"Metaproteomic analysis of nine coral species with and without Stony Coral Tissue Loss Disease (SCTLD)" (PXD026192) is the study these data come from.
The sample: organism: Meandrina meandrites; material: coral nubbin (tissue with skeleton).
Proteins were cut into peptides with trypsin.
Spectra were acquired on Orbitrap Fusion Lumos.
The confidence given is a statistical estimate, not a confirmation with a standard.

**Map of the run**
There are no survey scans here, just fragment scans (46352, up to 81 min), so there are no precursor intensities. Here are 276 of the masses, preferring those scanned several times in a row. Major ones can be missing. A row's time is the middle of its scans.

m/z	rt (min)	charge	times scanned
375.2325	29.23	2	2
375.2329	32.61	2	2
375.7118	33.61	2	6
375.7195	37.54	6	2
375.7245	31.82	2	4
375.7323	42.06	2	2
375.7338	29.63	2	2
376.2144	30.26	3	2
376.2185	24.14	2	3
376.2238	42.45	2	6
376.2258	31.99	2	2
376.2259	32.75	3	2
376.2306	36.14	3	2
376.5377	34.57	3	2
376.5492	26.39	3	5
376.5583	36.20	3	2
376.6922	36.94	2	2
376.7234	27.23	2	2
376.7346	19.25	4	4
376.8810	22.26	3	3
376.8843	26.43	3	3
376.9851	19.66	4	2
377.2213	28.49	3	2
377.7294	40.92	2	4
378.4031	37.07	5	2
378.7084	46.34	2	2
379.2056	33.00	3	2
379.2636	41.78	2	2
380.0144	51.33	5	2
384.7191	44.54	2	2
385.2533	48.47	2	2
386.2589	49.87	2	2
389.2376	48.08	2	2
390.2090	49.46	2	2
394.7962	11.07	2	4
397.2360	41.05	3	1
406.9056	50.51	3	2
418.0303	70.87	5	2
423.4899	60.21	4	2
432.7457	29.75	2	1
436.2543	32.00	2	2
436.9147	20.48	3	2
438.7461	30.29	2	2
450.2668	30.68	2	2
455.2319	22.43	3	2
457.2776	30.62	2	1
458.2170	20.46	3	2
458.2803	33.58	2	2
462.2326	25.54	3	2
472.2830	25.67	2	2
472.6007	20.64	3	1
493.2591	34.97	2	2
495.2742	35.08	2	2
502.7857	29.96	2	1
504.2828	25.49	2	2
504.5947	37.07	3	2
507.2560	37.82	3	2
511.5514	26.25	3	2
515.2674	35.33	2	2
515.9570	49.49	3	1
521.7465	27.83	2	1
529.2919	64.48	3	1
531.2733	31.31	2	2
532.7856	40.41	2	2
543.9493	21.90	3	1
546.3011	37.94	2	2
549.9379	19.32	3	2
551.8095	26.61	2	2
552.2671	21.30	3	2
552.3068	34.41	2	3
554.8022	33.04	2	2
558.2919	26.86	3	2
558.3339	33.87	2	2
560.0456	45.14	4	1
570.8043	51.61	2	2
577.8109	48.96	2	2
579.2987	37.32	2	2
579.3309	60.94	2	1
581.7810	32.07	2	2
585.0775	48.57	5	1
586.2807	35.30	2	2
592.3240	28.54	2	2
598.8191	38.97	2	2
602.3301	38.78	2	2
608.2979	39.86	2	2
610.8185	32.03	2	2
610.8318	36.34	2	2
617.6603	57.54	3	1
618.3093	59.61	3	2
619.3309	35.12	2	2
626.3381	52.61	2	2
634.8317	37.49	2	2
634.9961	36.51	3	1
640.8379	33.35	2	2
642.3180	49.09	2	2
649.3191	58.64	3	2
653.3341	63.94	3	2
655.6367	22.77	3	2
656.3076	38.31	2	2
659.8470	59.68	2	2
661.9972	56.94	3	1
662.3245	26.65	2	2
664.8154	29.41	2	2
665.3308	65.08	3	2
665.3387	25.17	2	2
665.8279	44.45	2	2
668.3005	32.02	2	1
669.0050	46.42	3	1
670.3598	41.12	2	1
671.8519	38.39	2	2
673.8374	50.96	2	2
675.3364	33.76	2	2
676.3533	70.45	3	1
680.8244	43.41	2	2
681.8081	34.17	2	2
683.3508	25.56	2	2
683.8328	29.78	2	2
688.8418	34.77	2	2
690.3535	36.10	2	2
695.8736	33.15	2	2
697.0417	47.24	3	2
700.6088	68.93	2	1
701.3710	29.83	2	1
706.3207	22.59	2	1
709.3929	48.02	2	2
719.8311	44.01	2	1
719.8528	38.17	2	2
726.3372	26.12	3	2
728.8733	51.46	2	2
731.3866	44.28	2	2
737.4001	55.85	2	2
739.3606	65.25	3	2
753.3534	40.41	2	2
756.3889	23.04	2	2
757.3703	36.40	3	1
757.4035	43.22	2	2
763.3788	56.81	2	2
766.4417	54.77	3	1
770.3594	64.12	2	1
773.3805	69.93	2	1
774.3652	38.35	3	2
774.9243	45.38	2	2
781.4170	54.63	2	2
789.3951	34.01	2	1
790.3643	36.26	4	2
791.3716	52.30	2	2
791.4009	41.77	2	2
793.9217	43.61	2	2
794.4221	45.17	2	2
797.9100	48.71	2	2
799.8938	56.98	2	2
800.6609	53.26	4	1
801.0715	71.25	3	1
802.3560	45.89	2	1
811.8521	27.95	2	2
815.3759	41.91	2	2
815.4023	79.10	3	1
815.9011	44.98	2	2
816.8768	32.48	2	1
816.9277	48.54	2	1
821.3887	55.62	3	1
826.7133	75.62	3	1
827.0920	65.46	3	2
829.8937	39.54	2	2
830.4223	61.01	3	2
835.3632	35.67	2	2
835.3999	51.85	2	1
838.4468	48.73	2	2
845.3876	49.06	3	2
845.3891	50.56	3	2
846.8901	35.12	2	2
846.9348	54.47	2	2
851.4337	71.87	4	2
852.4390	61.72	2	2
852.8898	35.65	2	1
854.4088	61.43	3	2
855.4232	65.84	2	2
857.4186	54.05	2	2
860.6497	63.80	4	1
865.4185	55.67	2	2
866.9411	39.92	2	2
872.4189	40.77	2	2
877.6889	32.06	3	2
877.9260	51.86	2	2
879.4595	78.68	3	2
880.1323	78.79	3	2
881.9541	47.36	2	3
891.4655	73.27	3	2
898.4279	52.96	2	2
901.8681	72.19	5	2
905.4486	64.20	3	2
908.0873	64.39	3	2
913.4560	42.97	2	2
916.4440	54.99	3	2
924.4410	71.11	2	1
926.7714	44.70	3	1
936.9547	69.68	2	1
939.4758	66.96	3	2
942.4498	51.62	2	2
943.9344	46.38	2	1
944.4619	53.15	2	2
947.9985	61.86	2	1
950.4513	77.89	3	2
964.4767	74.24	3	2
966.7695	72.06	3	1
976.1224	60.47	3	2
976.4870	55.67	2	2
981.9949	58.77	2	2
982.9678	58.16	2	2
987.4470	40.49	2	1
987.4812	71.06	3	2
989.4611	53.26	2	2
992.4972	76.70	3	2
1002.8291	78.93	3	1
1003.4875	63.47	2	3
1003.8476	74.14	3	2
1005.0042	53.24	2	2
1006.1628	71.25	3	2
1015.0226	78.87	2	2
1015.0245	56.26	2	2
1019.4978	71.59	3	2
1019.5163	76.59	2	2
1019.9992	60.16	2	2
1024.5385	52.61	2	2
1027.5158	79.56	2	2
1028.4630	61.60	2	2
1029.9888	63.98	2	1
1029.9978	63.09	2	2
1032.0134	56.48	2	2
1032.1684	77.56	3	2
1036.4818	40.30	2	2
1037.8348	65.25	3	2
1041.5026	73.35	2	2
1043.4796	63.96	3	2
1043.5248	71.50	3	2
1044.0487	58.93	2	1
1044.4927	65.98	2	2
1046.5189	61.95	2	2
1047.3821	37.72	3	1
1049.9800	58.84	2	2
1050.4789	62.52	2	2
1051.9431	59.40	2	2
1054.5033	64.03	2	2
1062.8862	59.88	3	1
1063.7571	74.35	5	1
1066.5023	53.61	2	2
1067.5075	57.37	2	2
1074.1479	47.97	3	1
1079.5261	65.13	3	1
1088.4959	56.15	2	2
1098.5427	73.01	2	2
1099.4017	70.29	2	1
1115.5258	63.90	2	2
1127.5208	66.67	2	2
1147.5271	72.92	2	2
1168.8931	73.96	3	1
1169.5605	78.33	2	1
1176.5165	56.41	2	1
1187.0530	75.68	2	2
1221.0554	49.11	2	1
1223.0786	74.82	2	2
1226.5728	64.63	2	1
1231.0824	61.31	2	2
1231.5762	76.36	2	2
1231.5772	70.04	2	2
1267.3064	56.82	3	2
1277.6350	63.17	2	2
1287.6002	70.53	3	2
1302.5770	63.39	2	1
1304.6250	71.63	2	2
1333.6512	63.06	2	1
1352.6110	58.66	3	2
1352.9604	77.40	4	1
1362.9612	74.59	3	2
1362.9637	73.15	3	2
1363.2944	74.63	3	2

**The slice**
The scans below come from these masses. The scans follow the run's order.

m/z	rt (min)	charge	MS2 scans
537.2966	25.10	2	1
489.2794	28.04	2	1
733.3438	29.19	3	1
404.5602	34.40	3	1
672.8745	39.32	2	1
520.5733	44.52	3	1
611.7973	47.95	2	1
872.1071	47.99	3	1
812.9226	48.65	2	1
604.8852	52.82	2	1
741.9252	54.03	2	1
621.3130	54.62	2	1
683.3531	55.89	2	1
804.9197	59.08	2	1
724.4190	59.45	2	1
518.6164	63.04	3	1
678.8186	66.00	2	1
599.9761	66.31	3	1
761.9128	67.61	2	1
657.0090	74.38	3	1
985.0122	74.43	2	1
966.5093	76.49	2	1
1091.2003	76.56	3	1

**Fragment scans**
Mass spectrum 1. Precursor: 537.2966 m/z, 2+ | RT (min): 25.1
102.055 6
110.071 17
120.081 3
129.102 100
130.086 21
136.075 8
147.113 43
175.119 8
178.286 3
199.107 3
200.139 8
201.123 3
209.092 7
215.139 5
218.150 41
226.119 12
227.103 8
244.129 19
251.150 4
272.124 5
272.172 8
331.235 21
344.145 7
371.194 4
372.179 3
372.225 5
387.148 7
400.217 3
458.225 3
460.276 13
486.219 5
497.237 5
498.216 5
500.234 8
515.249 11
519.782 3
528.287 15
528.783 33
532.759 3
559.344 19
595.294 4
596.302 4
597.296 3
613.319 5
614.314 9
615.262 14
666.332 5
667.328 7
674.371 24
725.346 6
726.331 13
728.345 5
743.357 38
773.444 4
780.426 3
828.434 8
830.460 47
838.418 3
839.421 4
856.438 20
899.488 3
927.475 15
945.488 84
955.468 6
Ions assigned: 147.11 y1 +K, 218.15 y2 +A, 331.24 y3 +I, 460.28 y4 +E, 559.34 y5 +V, 674.37 y6 +D, 773.44 y7 +V, 830.46 y8 +G, 945.49 y9 +D, 244.13 b2 +KD, 400.22 b4 +GV, 515.25 b5 +D, 614.31 b6 +V, 743.36 b7 +E, 372.18 b7++, 856.44 b8 +I, 927.48 b9 +A, 129.10 y1-H2O, 130.09 y1-NH3, 200.14 y2-H2O, 201.12 y2-NH3, 226.12 b2-H2O, 227.10 b2-NH3, 497.24 b5-H2O, 498.22 b5-NH3, 596.30 b6-H2O, 725.35 b7-H2O, 726.33 b7-NH3, 839.42 b8-NH3, 372.23 a4, 899.49 a9, 528.29 precursor-H2O++, 528.78 precursor-NH3++, 272.12 internal DGV, 344.15 internal DVE, 371.19 internal GVDV, 387.15 internal DGVD, 102.06 E immonium
Leading candidate: KDGVDVEIAK
Assignment confidence: 0.99

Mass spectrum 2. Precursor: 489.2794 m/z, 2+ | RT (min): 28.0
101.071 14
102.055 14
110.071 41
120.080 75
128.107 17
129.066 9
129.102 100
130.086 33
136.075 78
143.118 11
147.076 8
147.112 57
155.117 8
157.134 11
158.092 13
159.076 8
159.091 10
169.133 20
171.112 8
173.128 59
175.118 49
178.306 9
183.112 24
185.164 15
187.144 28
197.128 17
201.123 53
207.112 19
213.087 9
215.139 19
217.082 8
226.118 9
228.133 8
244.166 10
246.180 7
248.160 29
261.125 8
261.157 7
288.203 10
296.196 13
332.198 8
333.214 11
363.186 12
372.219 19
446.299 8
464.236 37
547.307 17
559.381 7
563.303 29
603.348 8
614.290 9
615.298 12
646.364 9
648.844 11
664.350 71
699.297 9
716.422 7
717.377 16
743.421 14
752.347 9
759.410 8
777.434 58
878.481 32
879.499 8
Ions assigned: 147.11 y1 +K, 248.16 y2 +T, 363.19 y3 +D, 464.24 y4 +T, 563.30 y5 +V, 664.35 y6 +T, 777.43 y7 +I, 878.48 y8 +T, 201.12 b2 +VT, 129.10 y1-H2O, 130.09 y1-NH3, 183.11 b2-H2O, 296.20 b3-H2O, 173.13 a2
Leading candidate: VTITVTDTK
Assignment confidence: 0.99

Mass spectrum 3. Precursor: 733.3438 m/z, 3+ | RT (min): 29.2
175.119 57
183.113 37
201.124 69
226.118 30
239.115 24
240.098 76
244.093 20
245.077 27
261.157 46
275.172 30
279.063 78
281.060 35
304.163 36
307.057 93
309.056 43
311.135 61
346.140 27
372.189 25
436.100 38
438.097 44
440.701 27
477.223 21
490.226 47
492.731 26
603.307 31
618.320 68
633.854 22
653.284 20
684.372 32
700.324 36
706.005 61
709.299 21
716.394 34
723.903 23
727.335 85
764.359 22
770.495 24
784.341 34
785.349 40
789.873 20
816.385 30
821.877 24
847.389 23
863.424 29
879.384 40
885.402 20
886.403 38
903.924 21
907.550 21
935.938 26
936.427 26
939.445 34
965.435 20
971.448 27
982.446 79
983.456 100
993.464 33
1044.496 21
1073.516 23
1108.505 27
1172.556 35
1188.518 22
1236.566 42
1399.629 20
Ions assigned: 175.12 y1 +R, 304.16 y2 +E, 490.23 y4 +GE, 618.32 y5 +K, 440.70 y7++ +M[Oxidation]D, 993.46 y8 +L, 1108.51 y9 +D, 1236.57 y10 +Q, 1399.63 y11 +Y, 700.32 y11++, 764.36 y12++ +K, 821.88 y13++ +D, 879.38 y14++ +D, 935.94 y15++ +L, 971.45 y16++ +A, 816.39 y7-CH4SO, 1044.50 y9-CH4SO, 1172.56 y10-CH4SO, 789.87 y13-CH4SO++, 847.39 y14-CH4SO++, 939.45 y16-CH4SO++, 239.12 b2-H2O, 240.10 b2-NH3, 311.14 b3-NH3, 653.28 b6-H2O, 1188.52 b10-NH3, 727.34 precursor-H2O+++
Leading candidate: QQALDDKYQDLM[Oxidation]DKGEER
Assignment confidence: 0.99

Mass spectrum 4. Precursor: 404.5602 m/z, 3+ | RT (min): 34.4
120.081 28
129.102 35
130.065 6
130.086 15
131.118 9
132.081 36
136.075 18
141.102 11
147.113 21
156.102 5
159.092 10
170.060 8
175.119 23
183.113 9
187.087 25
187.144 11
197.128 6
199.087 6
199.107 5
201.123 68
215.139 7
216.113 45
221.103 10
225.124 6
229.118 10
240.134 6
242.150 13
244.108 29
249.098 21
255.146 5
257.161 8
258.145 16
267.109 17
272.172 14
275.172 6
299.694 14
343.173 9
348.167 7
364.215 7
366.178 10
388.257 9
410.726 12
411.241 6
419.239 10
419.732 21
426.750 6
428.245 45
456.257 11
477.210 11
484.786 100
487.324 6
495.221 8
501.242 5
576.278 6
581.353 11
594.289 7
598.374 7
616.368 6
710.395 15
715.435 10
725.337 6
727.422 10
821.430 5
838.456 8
Ions assigned: 175.12 y1 +R, 272.17 y2 +P, 598.37 y5 +GLR, 299.69 y5++, 727.42 y6 +E, 364.22 y6++, 428.25 y7++ +Q, 484.79 y8++ +I, 244.11 b2 +GW, 255.15 y2-NH3, 581.35 y5-NH3, 710.40 y6-NH3, 838.46 y7-NH3, 419.24 y7-H2O++, 419.73 y7-NH3++, 216.11 a2, 456.26 internal EGLR, 159.09 W immonium
Leading candidate: GWIQEGLRPR
Assignment confidence: 0.99
Probable co-eluting peptide: DLEHVEVLQK, 3+, precursor 403.89. Ions: 147.11 y1, 229.12 b2, 275.17 y2, 388.26 y3, 487.32 y4, 495.22 b4, 594.29 b5, 616.37 y5, 715.44 y6

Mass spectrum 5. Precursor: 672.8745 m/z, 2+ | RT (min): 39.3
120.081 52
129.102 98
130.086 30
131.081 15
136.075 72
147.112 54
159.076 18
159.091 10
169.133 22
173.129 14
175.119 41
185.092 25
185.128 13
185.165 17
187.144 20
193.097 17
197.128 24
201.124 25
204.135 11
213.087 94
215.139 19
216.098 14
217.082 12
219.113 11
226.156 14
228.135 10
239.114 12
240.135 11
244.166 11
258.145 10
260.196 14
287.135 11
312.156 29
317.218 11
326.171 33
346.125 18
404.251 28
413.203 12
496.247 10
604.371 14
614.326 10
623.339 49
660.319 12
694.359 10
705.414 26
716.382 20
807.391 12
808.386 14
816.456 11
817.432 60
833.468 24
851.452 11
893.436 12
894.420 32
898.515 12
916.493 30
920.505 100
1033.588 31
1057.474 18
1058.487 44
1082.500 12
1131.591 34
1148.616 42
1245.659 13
Ions assigned: 147.11 y1 +K, 260.20 y2 +L, 317.22 y3 +G, 404.25 y4 +S, 604.37 y6 +TV, 705.41 y7 +T, 833.47 y8 +Q, 1033.59 y10 +VT, 1148.62 y11 +D, 1245.66 y12 +P, 623.34 y12++, 197.13 b2 +VP, 312.16 b3 +D, 129.10 y1-H2O, 130.09 y1-NH3, 1131.59 y11-NH3, 614.33 y12-H2O++, 169.13 a2, 240.14 internal SGL-H2O, 258.15 internal SGL, 413.20 internal PDVT
Leading candidate: VPDVTQTTVSGLK
Assignment confidence: 0.99

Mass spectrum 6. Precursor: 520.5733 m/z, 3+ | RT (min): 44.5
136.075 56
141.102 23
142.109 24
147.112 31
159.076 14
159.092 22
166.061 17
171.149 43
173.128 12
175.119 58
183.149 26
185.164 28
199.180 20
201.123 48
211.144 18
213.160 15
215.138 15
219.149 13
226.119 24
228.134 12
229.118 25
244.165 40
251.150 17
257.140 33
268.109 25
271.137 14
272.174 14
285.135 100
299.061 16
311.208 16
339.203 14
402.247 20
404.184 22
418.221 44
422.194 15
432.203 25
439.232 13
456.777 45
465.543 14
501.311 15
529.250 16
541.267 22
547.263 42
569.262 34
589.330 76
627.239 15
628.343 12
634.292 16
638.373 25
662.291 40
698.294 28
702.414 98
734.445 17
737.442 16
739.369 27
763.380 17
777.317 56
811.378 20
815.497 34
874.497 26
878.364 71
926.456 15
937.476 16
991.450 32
Ions assigned: 175.12 y1 +R, 418.22 y3 +GW, 547.26 y4 +E, 662.29 y5 +D, 777.32 y6 +D, 878.36 y7 +T, 991.45 y8 +L, 285.14 b2 +FH, 432.20 b3 +F, 569.26 b4 +H, 529.25 y4-H2O, 257.14 a2, 541.27 a4, 422.19 internal HFH, 159.09 W immonium
Leading candidate: FHFHLTDDEGWR
Assignment confidence: 0.99

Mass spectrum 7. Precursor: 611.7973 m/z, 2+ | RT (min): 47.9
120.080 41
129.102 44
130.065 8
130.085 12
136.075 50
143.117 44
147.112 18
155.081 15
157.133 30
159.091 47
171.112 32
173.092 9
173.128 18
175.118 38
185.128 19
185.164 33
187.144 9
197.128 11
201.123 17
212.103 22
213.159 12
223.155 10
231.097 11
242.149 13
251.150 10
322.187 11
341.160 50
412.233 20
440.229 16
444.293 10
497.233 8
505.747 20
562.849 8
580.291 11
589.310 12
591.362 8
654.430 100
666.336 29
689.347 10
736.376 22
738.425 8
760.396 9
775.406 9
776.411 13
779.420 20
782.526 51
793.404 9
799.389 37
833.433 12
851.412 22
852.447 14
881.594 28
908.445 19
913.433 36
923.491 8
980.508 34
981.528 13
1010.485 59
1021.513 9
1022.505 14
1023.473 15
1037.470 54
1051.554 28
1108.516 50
Ions assigned: 175.12 y1 +R, 322.19 y2 +F, 666.34 y5 +GTW, 779.42 y6 +L, 1022.51 y8 +NE, 173.09 a2, 120.08 F immonium, 159.09 W immonium
Leading candidate: AENELGTWFR
Assignment confidence: 0.90
Probable co-eluting peptide: IAGEDFEVWR, 2+, precursor 611.30. Ions: 185.13 b2, 242.15 b3, 589.31 y4, 736.38 y5, 1037.47 y8

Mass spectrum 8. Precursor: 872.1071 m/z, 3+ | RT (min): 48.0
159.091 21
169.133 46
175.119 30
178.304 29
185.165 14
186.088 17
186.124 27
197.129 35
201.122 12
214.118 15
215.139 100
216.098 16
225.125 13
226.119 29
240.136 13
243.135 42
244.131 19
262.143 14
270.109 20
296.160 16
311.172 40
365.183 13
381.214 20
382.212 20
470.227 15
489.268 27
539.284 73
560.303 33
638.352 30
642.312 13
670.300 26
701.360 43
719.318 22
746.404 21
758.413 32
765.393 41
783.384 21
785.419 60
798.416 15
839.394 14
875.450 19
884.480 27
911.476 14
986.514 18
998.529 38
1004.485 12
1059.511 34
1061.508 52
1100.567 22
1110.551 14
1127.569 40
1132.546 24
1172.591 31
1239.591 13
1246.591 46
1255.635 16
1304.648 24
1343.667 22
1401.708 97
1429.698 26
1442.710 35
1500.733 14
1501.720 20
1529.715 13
Ions assigned: 381.21 y3 +SFK, 539.28 y5 +SA, 638.35 y6 +V, 785.42 y7 +F, 884.48 y8 +V, 998.53 y9 +N, 1127.57 y10 +E, 1255.64 y11 +Q, 1429.70 y13 +SS, 1500.73 y14 +A, 1110.55 y10-NH3
Leading candidate: GVNEAELREIASSQENVFVSASFK selected as M+3
Assignment confidence: 0.70
Next best: GVN[Deamidated]EAELREIASSQENVFVSASFK selected as M+2, probability 0.20
The extra dalton could be deamidation or an isotope peak.

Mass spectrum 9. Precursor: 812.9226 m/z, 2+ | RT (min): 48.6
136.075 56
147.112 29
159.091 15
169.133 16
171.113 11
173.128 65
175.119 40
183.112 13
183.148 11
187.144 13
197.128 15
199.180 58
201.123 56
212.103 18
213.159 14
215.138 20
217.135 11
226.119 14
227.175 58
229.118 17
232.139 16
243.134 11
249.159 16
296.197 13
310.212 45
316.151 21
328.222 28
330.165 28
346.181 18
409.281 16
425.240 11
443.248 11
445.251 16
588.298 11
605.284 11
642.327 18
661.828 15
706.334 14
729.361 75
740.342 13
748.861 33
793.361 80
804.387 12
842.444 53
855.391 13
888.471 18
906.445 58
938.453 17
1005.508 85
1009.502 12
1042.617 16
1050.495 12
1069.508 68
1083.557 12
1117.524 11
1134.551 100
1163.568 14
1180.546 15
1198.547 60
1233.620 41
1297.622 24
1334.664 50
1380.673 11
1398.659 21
Ions assigned: 175.12 y1 +R, 232.14 y2 +G, 346.18 y3 +N, 445.25 y4 +V, 706.33 y6 +NM[Oxidation], 793.36 y7 +S, 906.45 y8 +L, 1069.51 y9 +Y, 1198.55 y10 +E, 1297.62 y11 +V, 1398.66 y12 +T, 227.18 b2 +LL, 328.22 b3 +T, 642.33 y6-CH4SO, 729.36 y7-CH4SO, 842.44 y8-CH4SO, 1005.51 y9-CH4SO, 1134.55 y10-CH4SO, 1180.55 y10-H2O, 1233.62 y11-CH4SO, 1334.66 y12-CH4SO, 310.21 b3-H2O, 409.28 b4-H2O, 1163.57 b10-NH3, 199.18 a2, 330.17 internal TVE, 443.25 internal LTVE, 136.08 Y immonium
Leading candidate: LLTVEYLSNM[Oxidation]VNGR
Assignment confidence: 0.99

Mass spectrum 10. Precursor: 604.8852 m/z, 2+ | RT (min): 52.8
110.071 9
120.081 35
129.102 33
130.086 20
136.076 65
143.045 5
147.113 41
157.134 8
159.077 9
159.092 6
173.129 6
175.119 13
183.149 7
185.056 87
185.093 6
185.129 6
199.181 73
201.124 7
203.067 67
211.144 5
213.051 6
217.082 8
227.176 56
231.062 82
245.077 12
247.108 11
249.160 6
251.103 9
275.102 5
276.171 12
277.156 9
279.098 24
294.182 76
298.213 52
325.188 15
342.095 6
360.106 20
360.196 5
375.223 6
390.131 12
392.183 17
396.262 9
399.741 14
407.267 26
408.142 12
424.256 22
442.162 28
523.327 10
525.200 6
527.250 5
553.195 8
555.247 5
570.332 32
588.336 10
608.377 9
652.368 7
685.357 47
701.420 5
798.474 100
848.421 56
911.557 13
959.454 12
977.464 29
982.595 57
Ions assigned: 147.11 y1 +K, 375.22 y3 +VE, 588.34 y5 +NV, 701.42 y6 +L, 798.47 y7 +P, 399.74 y7++, 911.56 y8 +L, 982.60 y9 +A, 227.18 b2 +LI, 298.21 b3 +A, 129.10 y1-H2O, 130.09 y1-NH3, 570.33 y5-H2O, 199.18 a2, 325.19 internal PLN, 424.26 internal PLNV, 523.33 internal PLNVV, 652.37 internal PLNVVE
Leading candidate: LIALPLNVVEK
Assignment confidence: 0.99

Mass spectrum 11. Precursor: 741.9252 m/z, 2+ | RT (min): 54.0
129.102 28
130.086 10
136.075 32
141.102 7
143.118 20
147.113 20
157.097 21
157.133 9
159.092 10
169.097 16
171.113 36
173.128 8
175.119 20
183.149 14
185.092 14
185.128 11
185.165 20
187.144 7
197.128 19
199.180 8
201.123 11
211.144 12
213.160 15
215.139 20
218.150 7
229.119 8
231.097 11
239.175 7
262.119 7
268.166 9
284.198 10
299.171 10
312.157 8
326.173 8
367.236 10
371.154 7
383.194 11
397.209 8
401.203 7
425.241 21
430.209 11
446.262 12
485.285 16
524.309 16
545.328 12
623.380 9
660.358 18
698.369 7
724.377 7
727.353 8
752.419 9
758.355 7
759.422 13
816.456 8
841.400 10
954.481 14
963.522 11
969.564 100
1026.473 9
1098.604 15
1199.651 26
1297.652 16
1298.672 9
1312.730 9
Ions assigned: 147.11 y1 +K, 218.15 y2 +A, 446.26 y4 +VE, 545.33 y5 +V, 660.36 y6 +D, 759.42 y7 +V, 969.56 y9 +PL, 485.29 y9++, 1098.60 y10 +E, 1199.65 y11 +T, 1312.73 y12 +L, 171.11 b2 +VA, 284.20 b3 +L, 129.10 y1-H2O, 130.09 y1-NH3, 201.12 y2-NH3, 367.24 b4-H2O, 143.12 a2, 425.24 internal PLVD, 524.31 internal PLVDV, 623.38 internal PLVDVV
Leading candidate: VALTEPLVDVVEAK
Assignment confidence: 0.99

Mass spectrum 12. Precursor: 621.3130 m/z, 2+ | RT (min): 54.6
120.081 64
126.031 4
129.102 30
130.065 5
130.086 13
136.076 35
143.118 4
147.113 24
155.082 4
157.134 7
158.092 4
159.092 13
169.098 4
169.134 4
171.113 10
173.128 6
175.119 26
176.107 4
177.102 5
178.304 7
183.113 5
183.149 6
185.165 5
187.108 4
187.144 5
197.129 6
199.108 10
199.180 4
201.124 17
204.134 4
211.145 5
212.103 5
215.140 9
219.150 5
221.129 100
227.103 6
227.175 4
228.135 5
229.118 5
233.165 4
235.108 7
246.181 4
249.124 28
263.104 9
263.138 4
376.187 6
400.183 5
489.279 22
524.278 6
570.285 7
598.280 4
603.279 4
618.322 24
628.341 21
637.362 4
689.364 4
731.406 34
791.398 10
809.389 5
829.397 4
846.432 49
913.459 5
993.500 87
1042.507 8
Ions assigned: 175.12 y1 +R, 489.28 y4 +SLN, 618.32 y5 +E, 731.41 y6 +L, 846.43 y7 +D, 993.50 y8 +F, 249.12 b2 +TF, 158.09 y1-NH3, 221.13 a2, 173.13 internal SL-CO, 183.11 internal SL-H2O, 201.12 internal SL, 228.14 internal LN, 229.12 internal DL, 235.11 internal FD-CO, 263.10 internal FD, 376.19 internal FDL, 120.08 F immonium
Leading candidate: TFFDLESLNR
Assignment confidence: 0.99

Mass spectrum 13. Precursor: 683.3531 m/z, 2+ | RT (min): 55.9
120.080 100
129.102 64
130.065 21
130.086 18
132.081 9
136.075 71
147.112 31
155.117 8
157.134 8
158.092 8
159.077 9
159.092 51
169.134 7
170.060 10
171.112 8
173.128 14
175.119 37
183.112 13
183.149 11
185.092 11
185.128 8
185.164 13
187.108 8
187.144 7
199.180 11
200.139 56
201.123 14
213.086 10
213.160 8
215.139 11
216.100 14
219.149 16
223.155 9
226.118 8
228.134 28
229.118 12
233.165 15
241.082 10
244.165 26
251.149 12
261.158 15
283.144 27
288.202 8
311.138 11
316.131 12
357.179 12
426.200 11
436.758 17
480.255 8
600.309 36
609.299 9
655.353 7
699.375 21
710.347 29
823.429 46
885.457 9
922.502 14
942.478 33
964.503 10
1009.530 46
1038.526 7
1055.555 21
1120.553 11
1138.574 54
Ions assigned: 175.12 y1 +R, 480.26 y4 +FGT, 609.30 y5 +E, 710.35 y6 +T, 823.43 y7 +L, 922.50 y8 +V, 1009.53 y9 +S, 1138.57 y10 +E, 228.13 b2 +NL, 357.18 b3 +E, 158.09 y1-NH3, 1120.55 y10-H2O, 426.20 b4-H2O, 200.14 a2, 120.08 F immonium
Leading candidate: NLESVLTEFGTR
Assignment confidence: 0.99

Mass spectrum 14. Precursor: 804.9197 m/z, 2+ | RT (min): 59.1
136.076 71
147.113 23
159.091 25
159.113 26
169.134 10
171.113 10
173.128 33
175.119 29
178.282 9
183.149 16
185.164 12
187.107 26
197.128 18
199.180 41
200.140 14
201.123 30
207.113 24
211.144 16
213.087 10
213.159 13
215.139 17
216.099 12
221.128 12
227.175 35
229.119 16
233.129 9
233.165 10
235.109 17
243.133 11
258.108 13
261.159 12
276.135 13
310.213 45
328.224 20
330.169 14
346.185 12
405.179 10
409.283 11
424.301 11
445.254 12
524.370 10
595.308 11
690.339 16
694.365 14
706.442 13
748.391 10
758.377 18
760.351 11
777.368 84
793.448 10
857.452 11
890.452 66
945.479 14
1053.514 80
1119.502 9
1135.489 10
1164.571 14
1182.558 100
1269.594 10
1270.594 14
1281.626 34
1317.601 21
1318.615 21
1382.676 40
Relative to scan 9, the neutral mass is about 16.01 Da lighter. Recurring here: that scan's b2, b3, y1, y3 and y4. Shifted by that mass: that scan's y6 to 690.34, y7 to 777.37, y8 to 890.45, y9 to 1053.51, y10 to 1182.56.
Ions assigned: 175.12 y1 +R, 346.19 y3 +NG, 445.25 y4 +V, 690.34 y6 +NM, 777.37 y7 +S, 890.45 y8 +L, 1053.51 y9 +Y, 1182.56 y10 +E, 1281.63 y11 +V, 1382.68 y12 +T, 227.18 b2 +LL, 328.22 b3 +T, 310.21 b3-H2O, 409.28 b4-H2O, 199.18 a2, 173.13 internal TV-CO, 197.13 internal LT-H2O, 201.12 internal TV, 215.14 internal LT, 229.12 internal VE, 330.17 internal TVE, 136.08 Y immonium
Leading candidate: LLTVEYLSNMVNGR
Assignment confidence: 0.90

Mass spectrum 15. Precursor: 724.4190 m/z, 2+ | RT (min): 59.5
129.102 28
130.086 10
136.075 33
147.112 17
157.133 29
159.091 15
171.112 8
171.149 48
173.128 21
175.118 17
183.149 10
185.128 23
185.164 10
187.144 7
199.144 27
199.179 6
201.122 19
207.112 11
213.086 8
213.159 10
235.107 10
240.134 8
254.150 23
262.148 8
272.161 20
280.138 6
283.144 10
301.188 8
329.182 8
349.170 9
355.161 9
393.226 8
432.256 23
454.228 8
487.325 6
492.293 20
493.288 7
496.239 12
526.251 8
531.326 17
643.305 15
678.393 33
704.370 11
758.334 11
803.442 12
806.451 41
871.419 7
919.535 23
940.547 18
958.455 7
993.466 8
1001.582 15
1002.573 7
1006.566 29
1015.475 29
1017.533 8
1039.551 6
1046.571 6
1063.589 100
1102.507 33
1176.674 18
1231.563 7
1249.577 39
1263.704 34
Ions assigned: 175.12 y1 +R, 262.15 y2 +S, 432.26 y4 +GL, 531.33 y5 +V, 678.39 y6 +F, 806.45 y7 +Q, 919.54 y8 +L, 1006.57 y9 +S, 1063.59 y10 +G, 1176.67 y11 +L, 1263.70 y12 +S, 185.13 b2 +AL, 272.16 b3 +S, 1046.57 y10-NH3, 254.15 b3-H2O, 157.13 a2, 171.11 internal LG, 173.13 internal LS-CO, 201.12 internal LS, 329.18 internal SLQ
Leading candidate: ALSLGSLQFVGLSR
Assignment confidence: 0.99

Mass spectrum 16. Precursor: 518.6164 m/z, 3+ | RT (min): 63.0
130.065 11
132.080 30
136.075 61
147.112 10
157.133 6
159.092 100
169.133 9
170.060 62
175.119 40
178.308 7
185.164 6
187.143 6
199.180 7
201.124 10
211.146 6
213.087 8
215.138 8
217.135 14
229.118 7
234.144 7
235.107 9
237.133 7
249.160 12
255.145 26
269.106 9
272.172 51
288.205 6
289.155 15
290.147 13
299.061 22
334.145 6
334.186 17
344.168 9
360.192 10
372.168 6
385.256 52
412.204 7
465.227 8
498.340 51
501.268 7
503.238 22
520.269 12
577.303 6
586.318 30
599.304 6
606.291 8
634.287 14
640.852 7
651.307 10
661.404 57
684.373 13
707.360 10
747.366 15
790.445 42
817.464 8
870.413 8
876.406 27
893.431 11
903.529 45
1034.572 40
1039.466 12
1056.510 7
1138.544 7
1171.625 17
Ions assigned: 175.12 y1 +R, 272.17 y2 +P, 385.26 y3 +L, 498.34 y4 +I, 661.40 y5 +Y, 790.45 y6 +E, 903.53 y7 +L, 1034.57 y8 +M, 1171.63 y9 +H, 586.32 y9++, 684.37 y11++ +PV, 520.27 b4, 651.31 b5 +M, 893.43 b7 +LE, 255.15 y2-NH3, 211.15 internal LP, 237.13 internal VH, 269.11 internal HM, 334.19 internal PVH, 465.23 internal PVHM, 136.08 Y immonium, 159.09 W immonium
Leading candidate: WPVHMLEYILPR
Assignment confidence: 0.99

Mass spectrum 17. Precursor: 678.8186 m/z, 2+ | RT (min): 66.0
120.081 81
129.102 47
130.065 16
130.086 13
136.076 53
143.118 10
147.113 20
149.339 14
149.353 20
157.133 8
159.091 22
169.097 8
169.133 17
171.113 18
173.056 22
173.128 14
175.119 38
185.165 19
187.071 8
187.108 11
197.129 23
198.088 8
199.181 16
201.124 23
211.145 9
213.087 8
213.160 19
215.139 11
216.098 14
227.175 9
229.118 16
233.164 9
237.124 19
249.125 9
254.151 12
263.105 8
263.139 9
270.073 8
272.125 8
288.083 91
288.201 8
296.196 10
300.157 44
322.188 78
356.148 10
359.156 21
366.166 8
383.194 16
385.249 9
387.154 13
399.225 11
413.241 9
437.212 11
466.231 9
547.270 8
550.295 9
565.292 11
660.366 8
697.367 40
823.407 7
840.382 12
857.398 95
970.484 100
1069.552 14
Ions assigned: 175.12 y1 +R, 322.19 y2 +F, 437.21 y3 +D, 550.30 y4 +I, 697.37 y5 +F, 857.40 y6 +C[Carbamidomethyl], 970.48 y7 +L, 1069.55 y8 +V, 173.06 b2 +DG, 288.08 b3 +D, 387.15 b4 +V, 270.07 b3-H2O, 359.16 a4, 185.17 internal VL-CO, 201.12 internal ID-CO, 213.16 internal VL, 229.12 internal ID, 263.11 internal DF, 272.13 internal GDV, 120.08 F immonium
Leading candidate: DGDVLC[Carbamidomethyl]FIDFR
Assignment confidence: 0.99

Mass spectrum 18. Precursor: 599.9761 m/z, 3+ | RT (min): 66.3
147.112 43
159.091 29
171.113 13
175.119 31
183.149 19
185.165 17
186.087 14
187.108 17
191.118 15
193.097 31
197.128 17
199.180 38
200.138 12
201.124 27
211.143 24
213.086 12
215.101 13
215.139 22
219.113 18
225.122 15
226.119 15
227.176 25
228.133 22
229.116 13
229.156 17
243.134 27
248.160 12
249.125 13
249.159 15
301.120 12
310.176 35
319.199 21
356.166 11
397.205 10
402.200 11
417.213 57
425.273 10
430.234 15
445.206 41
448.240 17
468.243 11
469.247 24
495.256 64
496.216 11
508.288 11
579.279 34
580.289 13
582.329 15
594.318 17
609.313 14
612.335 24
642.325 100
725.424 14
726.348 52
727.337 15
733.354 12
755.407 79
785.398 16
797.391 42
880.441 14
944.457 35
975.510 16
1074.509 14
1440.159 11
Ions assigned: 147.11 y1 +K, 248.16 y2 +T, 319.20 y3 +A, 448.24 y4 +E, 579.28 y5 +M, 726.35 y6 +F, 797.39 y7 +A, 944.46 y8 +F, 495.26 y13+++, 228.13 b2 +VQ, 402.20 b4 +SS, 612.34 b6 +PL, 725.42 b7 +L, 430.23 y4-H2O, 594.32 b6-H2O, 200.14 a2
Leading candidate: VQSSPLLEFAFMEATK
Assignment confidence: 0.99

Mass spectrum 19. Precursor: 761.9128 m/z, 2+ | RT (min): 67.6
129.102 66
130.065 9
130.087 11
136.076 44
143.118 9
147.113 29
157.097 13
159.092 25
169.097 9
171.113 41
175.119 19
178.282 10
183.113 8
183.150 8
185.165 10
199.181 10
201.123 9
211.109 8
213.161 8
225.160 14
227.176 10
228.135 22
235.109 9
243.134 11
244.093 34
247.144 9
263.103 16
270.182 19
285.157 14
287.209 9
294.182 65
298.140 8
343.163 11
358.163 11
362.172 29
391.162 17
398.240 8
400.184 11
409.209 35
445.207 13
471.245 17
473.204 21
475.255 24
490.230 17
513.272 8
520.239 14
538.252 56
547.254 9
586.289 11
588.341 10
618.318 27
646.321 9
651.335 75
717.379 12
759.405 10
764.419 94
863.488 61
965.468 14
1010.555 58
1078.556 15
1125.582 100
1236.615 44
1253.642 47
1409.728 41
Ions assigned: 147.11 y1 +K, 294.18 y2 +F, 409.21 y3 +D, 538.25 y4 +E, 651.34 y5 +L, 764.42 y6 +L, 863.49 y7 +V, 1010.56 y8 +F, 1125.58 y9 +D, 1253.64 y10 +Q, 1409.73 y12 +GV, 171.11 b2 +IG, 270.18 b3 +V, 398.24 b4 +Q, 513.27 b5 +D, 759.41 b7 +FV, 129.10 y1-H2O, 130.09 y1-NH3, 520.24 y4-H2O, 1236.62 y10-NH3, 618.32 y10-H2O++, 143.12 a2, 157.10 internal GV, 185.17 internal VL-CO, 199.18 internal LL-CO, 213.16 internal VL, 227.18 internal LL, 228.14 internal VQ, 235.11 internal DF-CO, 243.13 internal LE, 244.09 internal QD, 247.14 internal FV, 263.10 internal DF, 285.16 internal GVQ, 343.16 internal VQD, 358.16 internal LED, 362.17 internal DFV, 391.16 internal QDF, 400.18 internal GVQD, 471.25 internal LLED, 475.26 internal DFVL, 490.23 internal VQDF
Leading candidate: IGVQDFVLLEDFK
Assignment confidence: 0.99

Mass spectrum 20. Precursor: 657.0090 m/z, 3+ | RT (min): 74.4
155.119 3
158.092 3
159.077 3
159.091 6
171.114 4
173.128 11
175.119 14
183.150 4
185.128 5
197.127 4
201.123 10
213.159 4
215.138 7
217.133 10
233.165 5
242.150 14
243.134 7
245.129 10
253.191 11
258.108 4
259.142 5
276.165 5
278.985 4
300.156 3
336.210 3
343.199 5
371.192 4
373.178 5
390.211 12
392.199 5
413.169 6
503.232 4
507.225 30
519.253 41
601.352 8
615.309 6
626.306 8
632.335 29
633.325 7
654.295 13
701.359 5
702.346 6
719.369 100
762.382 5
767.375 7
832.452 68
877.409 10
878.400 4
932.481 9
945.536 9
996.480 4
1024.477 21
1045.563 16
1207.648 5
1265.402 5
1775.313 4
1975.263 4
Ions assigned: 175.12 y1 +R, 276.17 y2 +T, 390.21 y3 +N, 519.25 y4 +E, 632.34 y5 +I, 719.37 y6 +S, 832.45 y7 +I, 945.54 y8 +I, 633.33 y16+++, 242.15 b3 +AGL, 371.19 b4 +E, 615.31 b6 +PF, 762.38 b7 +F, 877.41 b8 +D, 1024.48 b9 +F, 158.09 y1-NH3, 259.14 y2-NH3, 701.36 y6-H2O, 702.35 y6-NH3, 343.20 a4, 996.48 a9, 171.11 internal GL, 173.13 internal IS-CO, 201.12 internal IS, 215.14 internal LE-CO, 217.13 internal PF-CO, 243.13 internal LE, 245.13 internal PF, 300.16 internal GLE, 392.20 internal PFF, 507.23 internal PFFD, 654.30 internal PFFDF, 767.38 internal PFFDFI
Leading candidate: AGLEPFFDFIISIENTR
Assignment confidence: 0.99

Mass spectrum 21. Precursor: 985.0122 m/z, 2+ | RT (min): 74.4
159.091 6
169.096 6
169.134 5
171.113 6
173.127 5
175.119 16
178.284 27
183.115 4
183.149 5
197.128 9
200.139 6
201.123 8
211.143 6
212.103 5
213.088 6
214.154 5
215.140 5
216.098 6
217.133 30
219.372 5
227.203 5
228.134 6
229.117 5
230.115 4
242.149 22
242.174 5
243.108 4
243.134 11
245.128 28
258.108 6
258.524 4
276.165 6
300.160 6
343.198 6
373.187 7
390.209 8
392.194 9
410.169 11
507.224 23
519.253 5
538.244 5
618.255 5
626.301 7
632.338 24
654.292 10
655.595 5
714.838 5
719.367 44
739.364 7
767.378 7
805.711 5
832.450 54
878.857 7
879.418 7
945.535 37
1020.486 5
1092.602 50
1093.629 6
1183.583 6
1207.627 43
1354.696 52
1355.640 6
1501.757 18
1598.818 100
The same neutral mass as scan 20, at another charge and at about the same time. The peaks in common include that scan's y1, y2, y3, y4, y5, y6, y7 and y8.
Ions assigned: 175.12 y1 +R, 276.17 y2 +T, 390.21 y3 +N, 519.25 y4 +E, 632.34 y5 +I, 719.37 y6 +S, 832.45 y7 +I, 945.54 y8 +I, 1092.60 y9 +F, 1207.63 y10 +D, 1354.70 y11 +F, 1501.76 y12 +F, 1598.82 y13 +P, 242.15 b3 +AGL, 214.15 a3, 171.11 internal GL, 173.13 internal IS-CO, 201.12 internal IS, 215.14 internal LE-CO, 216.10 internal NT, 217.13 internal PF-CO, 243.13 internal LE, 245.13 internal PF, 392.19 internal PFF, 410.17 internal FFD, 507.22 internal PFFD, 654.29 internal PFFDF, 767.38 internal PFFDFI
Leading candidate: AGLEPFFDFIISIENTR
Assignment confidence: 0.99

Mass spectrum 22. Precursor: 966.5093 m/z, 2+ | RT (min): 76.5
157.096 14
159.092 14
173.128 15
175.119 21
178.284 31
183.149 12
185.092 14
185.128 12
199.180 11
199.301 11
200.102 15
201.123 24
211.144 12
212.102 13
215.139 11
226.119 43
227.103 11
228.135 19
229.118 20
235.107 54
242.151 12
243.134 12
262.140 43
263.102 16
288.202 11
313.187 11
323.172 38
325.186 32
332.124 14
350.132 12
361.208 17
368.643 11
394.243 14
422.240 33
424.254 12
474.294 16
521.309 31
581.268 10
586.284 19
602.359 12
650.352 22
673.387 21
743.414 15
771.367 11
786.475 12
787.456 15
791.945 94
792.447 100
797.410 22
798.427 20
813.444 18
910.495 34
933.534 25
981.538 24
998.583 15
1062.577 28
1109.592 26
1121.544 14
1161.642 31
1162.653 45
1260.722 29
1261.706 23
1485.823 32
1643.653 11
Ions assigned: 262.14 y2 +DK, 361.21 y3 +V, 474.29 y4 +L, 602.36 y5 +Q, 673.39 y6 +A, 786.48 y7 +L, 933.53 y8 +F, 1062.58 y9 +E, 1161.64 y10 +V, 1260.72 y11 +V, 1485.82 y13 +PQ, 743.41 y13++, 791.95 y14++ +P, 263.10 b2 +DF, 350.13 b3 +S, 771.37 b7, 332.12 b3-H2O, 235.11 a2, 313.19 internal LAQ, 323.17 internal PPQ, 325.19 internal PQV, 422.24 internal PPQV, 424.25 internal PQVV, 521.31 internal PPQVV, 650.35 internal PPQVVE, 792.45 y14++ isotope, 1162.65 y10 isotope
Leading candidate: DFSPPQVVEFLAQLVDK
Assignment confidence: 0.99

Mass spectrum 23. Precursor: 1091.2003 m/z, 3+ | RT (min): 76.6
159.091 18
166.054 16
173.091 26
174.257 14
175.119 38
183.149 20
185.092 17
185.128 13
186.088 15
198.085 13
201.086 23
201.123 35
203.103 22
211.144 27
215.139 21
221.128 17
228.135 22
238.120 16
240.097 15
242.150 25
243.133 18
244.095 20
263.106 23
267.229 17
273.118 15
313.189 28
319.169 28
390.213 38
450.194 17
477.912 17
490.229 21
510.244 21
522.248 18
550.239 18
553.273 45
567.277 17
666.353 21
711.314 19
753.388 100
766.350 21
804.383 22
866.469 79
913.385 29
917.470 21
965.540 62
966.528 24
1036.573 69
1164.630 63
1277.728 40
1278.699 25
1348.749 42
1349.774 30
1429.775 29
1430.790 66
Ions assigned: 175.12 y1 +R, 319.17 y3 +SG, 390.21 y4 +A, 553.27 y5 +Y, 666.35 y6 +L, 753.39 y7 +S, 866.47 y8 +L, 965.54 y9 +V, 1036.57 y10 +A, 1164.63 y11 +Q, 1277.73 y12 +I, 1348.75 y13 +A, 490.23 b4, 913.39 b7 +M[Oxidation]FE, 1430.79 y14-NH3, 185.09 b2-CH4SO, 185.13 internal AI, 201.12 internal LS, 242.15 internal QI, 450.19 internal TFNS
Leading candidate: M[Oxidation]TQIM[Oxidation]FETFNSPAMYVAIQAVLSLYASGR
Assignment confidence: 0.80
Next best: M[Oxidation]TQIMFETFNSPAM[Oxidation]YVAIQAVLSLYASGR, probability 0.15
Positional isomers that this scan does not fully resolve.

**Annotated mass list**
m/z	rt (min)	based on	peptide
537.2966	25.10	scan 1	KDGVDVEIAK
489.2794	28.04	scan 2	VTITVTDTK
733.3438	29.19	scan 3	QQALDDKYQDLM[Oxidation]DKGEER
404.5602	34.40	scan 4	GWIQEGLRPR
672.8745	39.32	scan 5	VPDVTQTTVSGLK
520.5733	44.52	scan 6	FHFHLTDDEGWR
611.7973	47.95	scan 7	AENELGTWFR
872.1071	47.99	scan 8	GVNEAELREIASSQENVFVSASFK selected as M+3 (uncertain)
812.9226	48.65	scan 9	LLTVEYLSNM[Oxidation]VNGR
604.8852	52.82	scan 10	LIALPLNVVEK
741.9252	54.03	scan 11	VALTEPLVDVVEAK
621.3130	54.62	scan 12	TFFDLESLNR
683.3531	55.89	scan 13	NLESVLTEFGTR
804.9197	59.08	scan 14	LLTVEYLSNMVNGR
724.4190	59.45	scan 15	ALSLGSLQFVGLSR
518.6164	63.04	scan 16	WPVHMLEYILPR
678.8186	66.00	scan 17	DGDVLC[Carbamidomethyl]FIDFR
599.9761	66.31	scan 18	VQSSPLLEFAFMEATK
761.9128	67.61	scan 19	IGVQDFVLLEDFK
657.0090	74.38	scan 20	AGLEPFFDFIISIENTR
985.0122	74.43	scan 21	AGLEPFFDFIISIENTR
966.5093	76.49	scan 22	DFSPPQVVEFLAQLVDK
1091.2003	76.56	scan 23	M[Oxidation]TQIM[Oxidation]FETFNSPAMYVAIQAVLSLYASGR (site uncertain)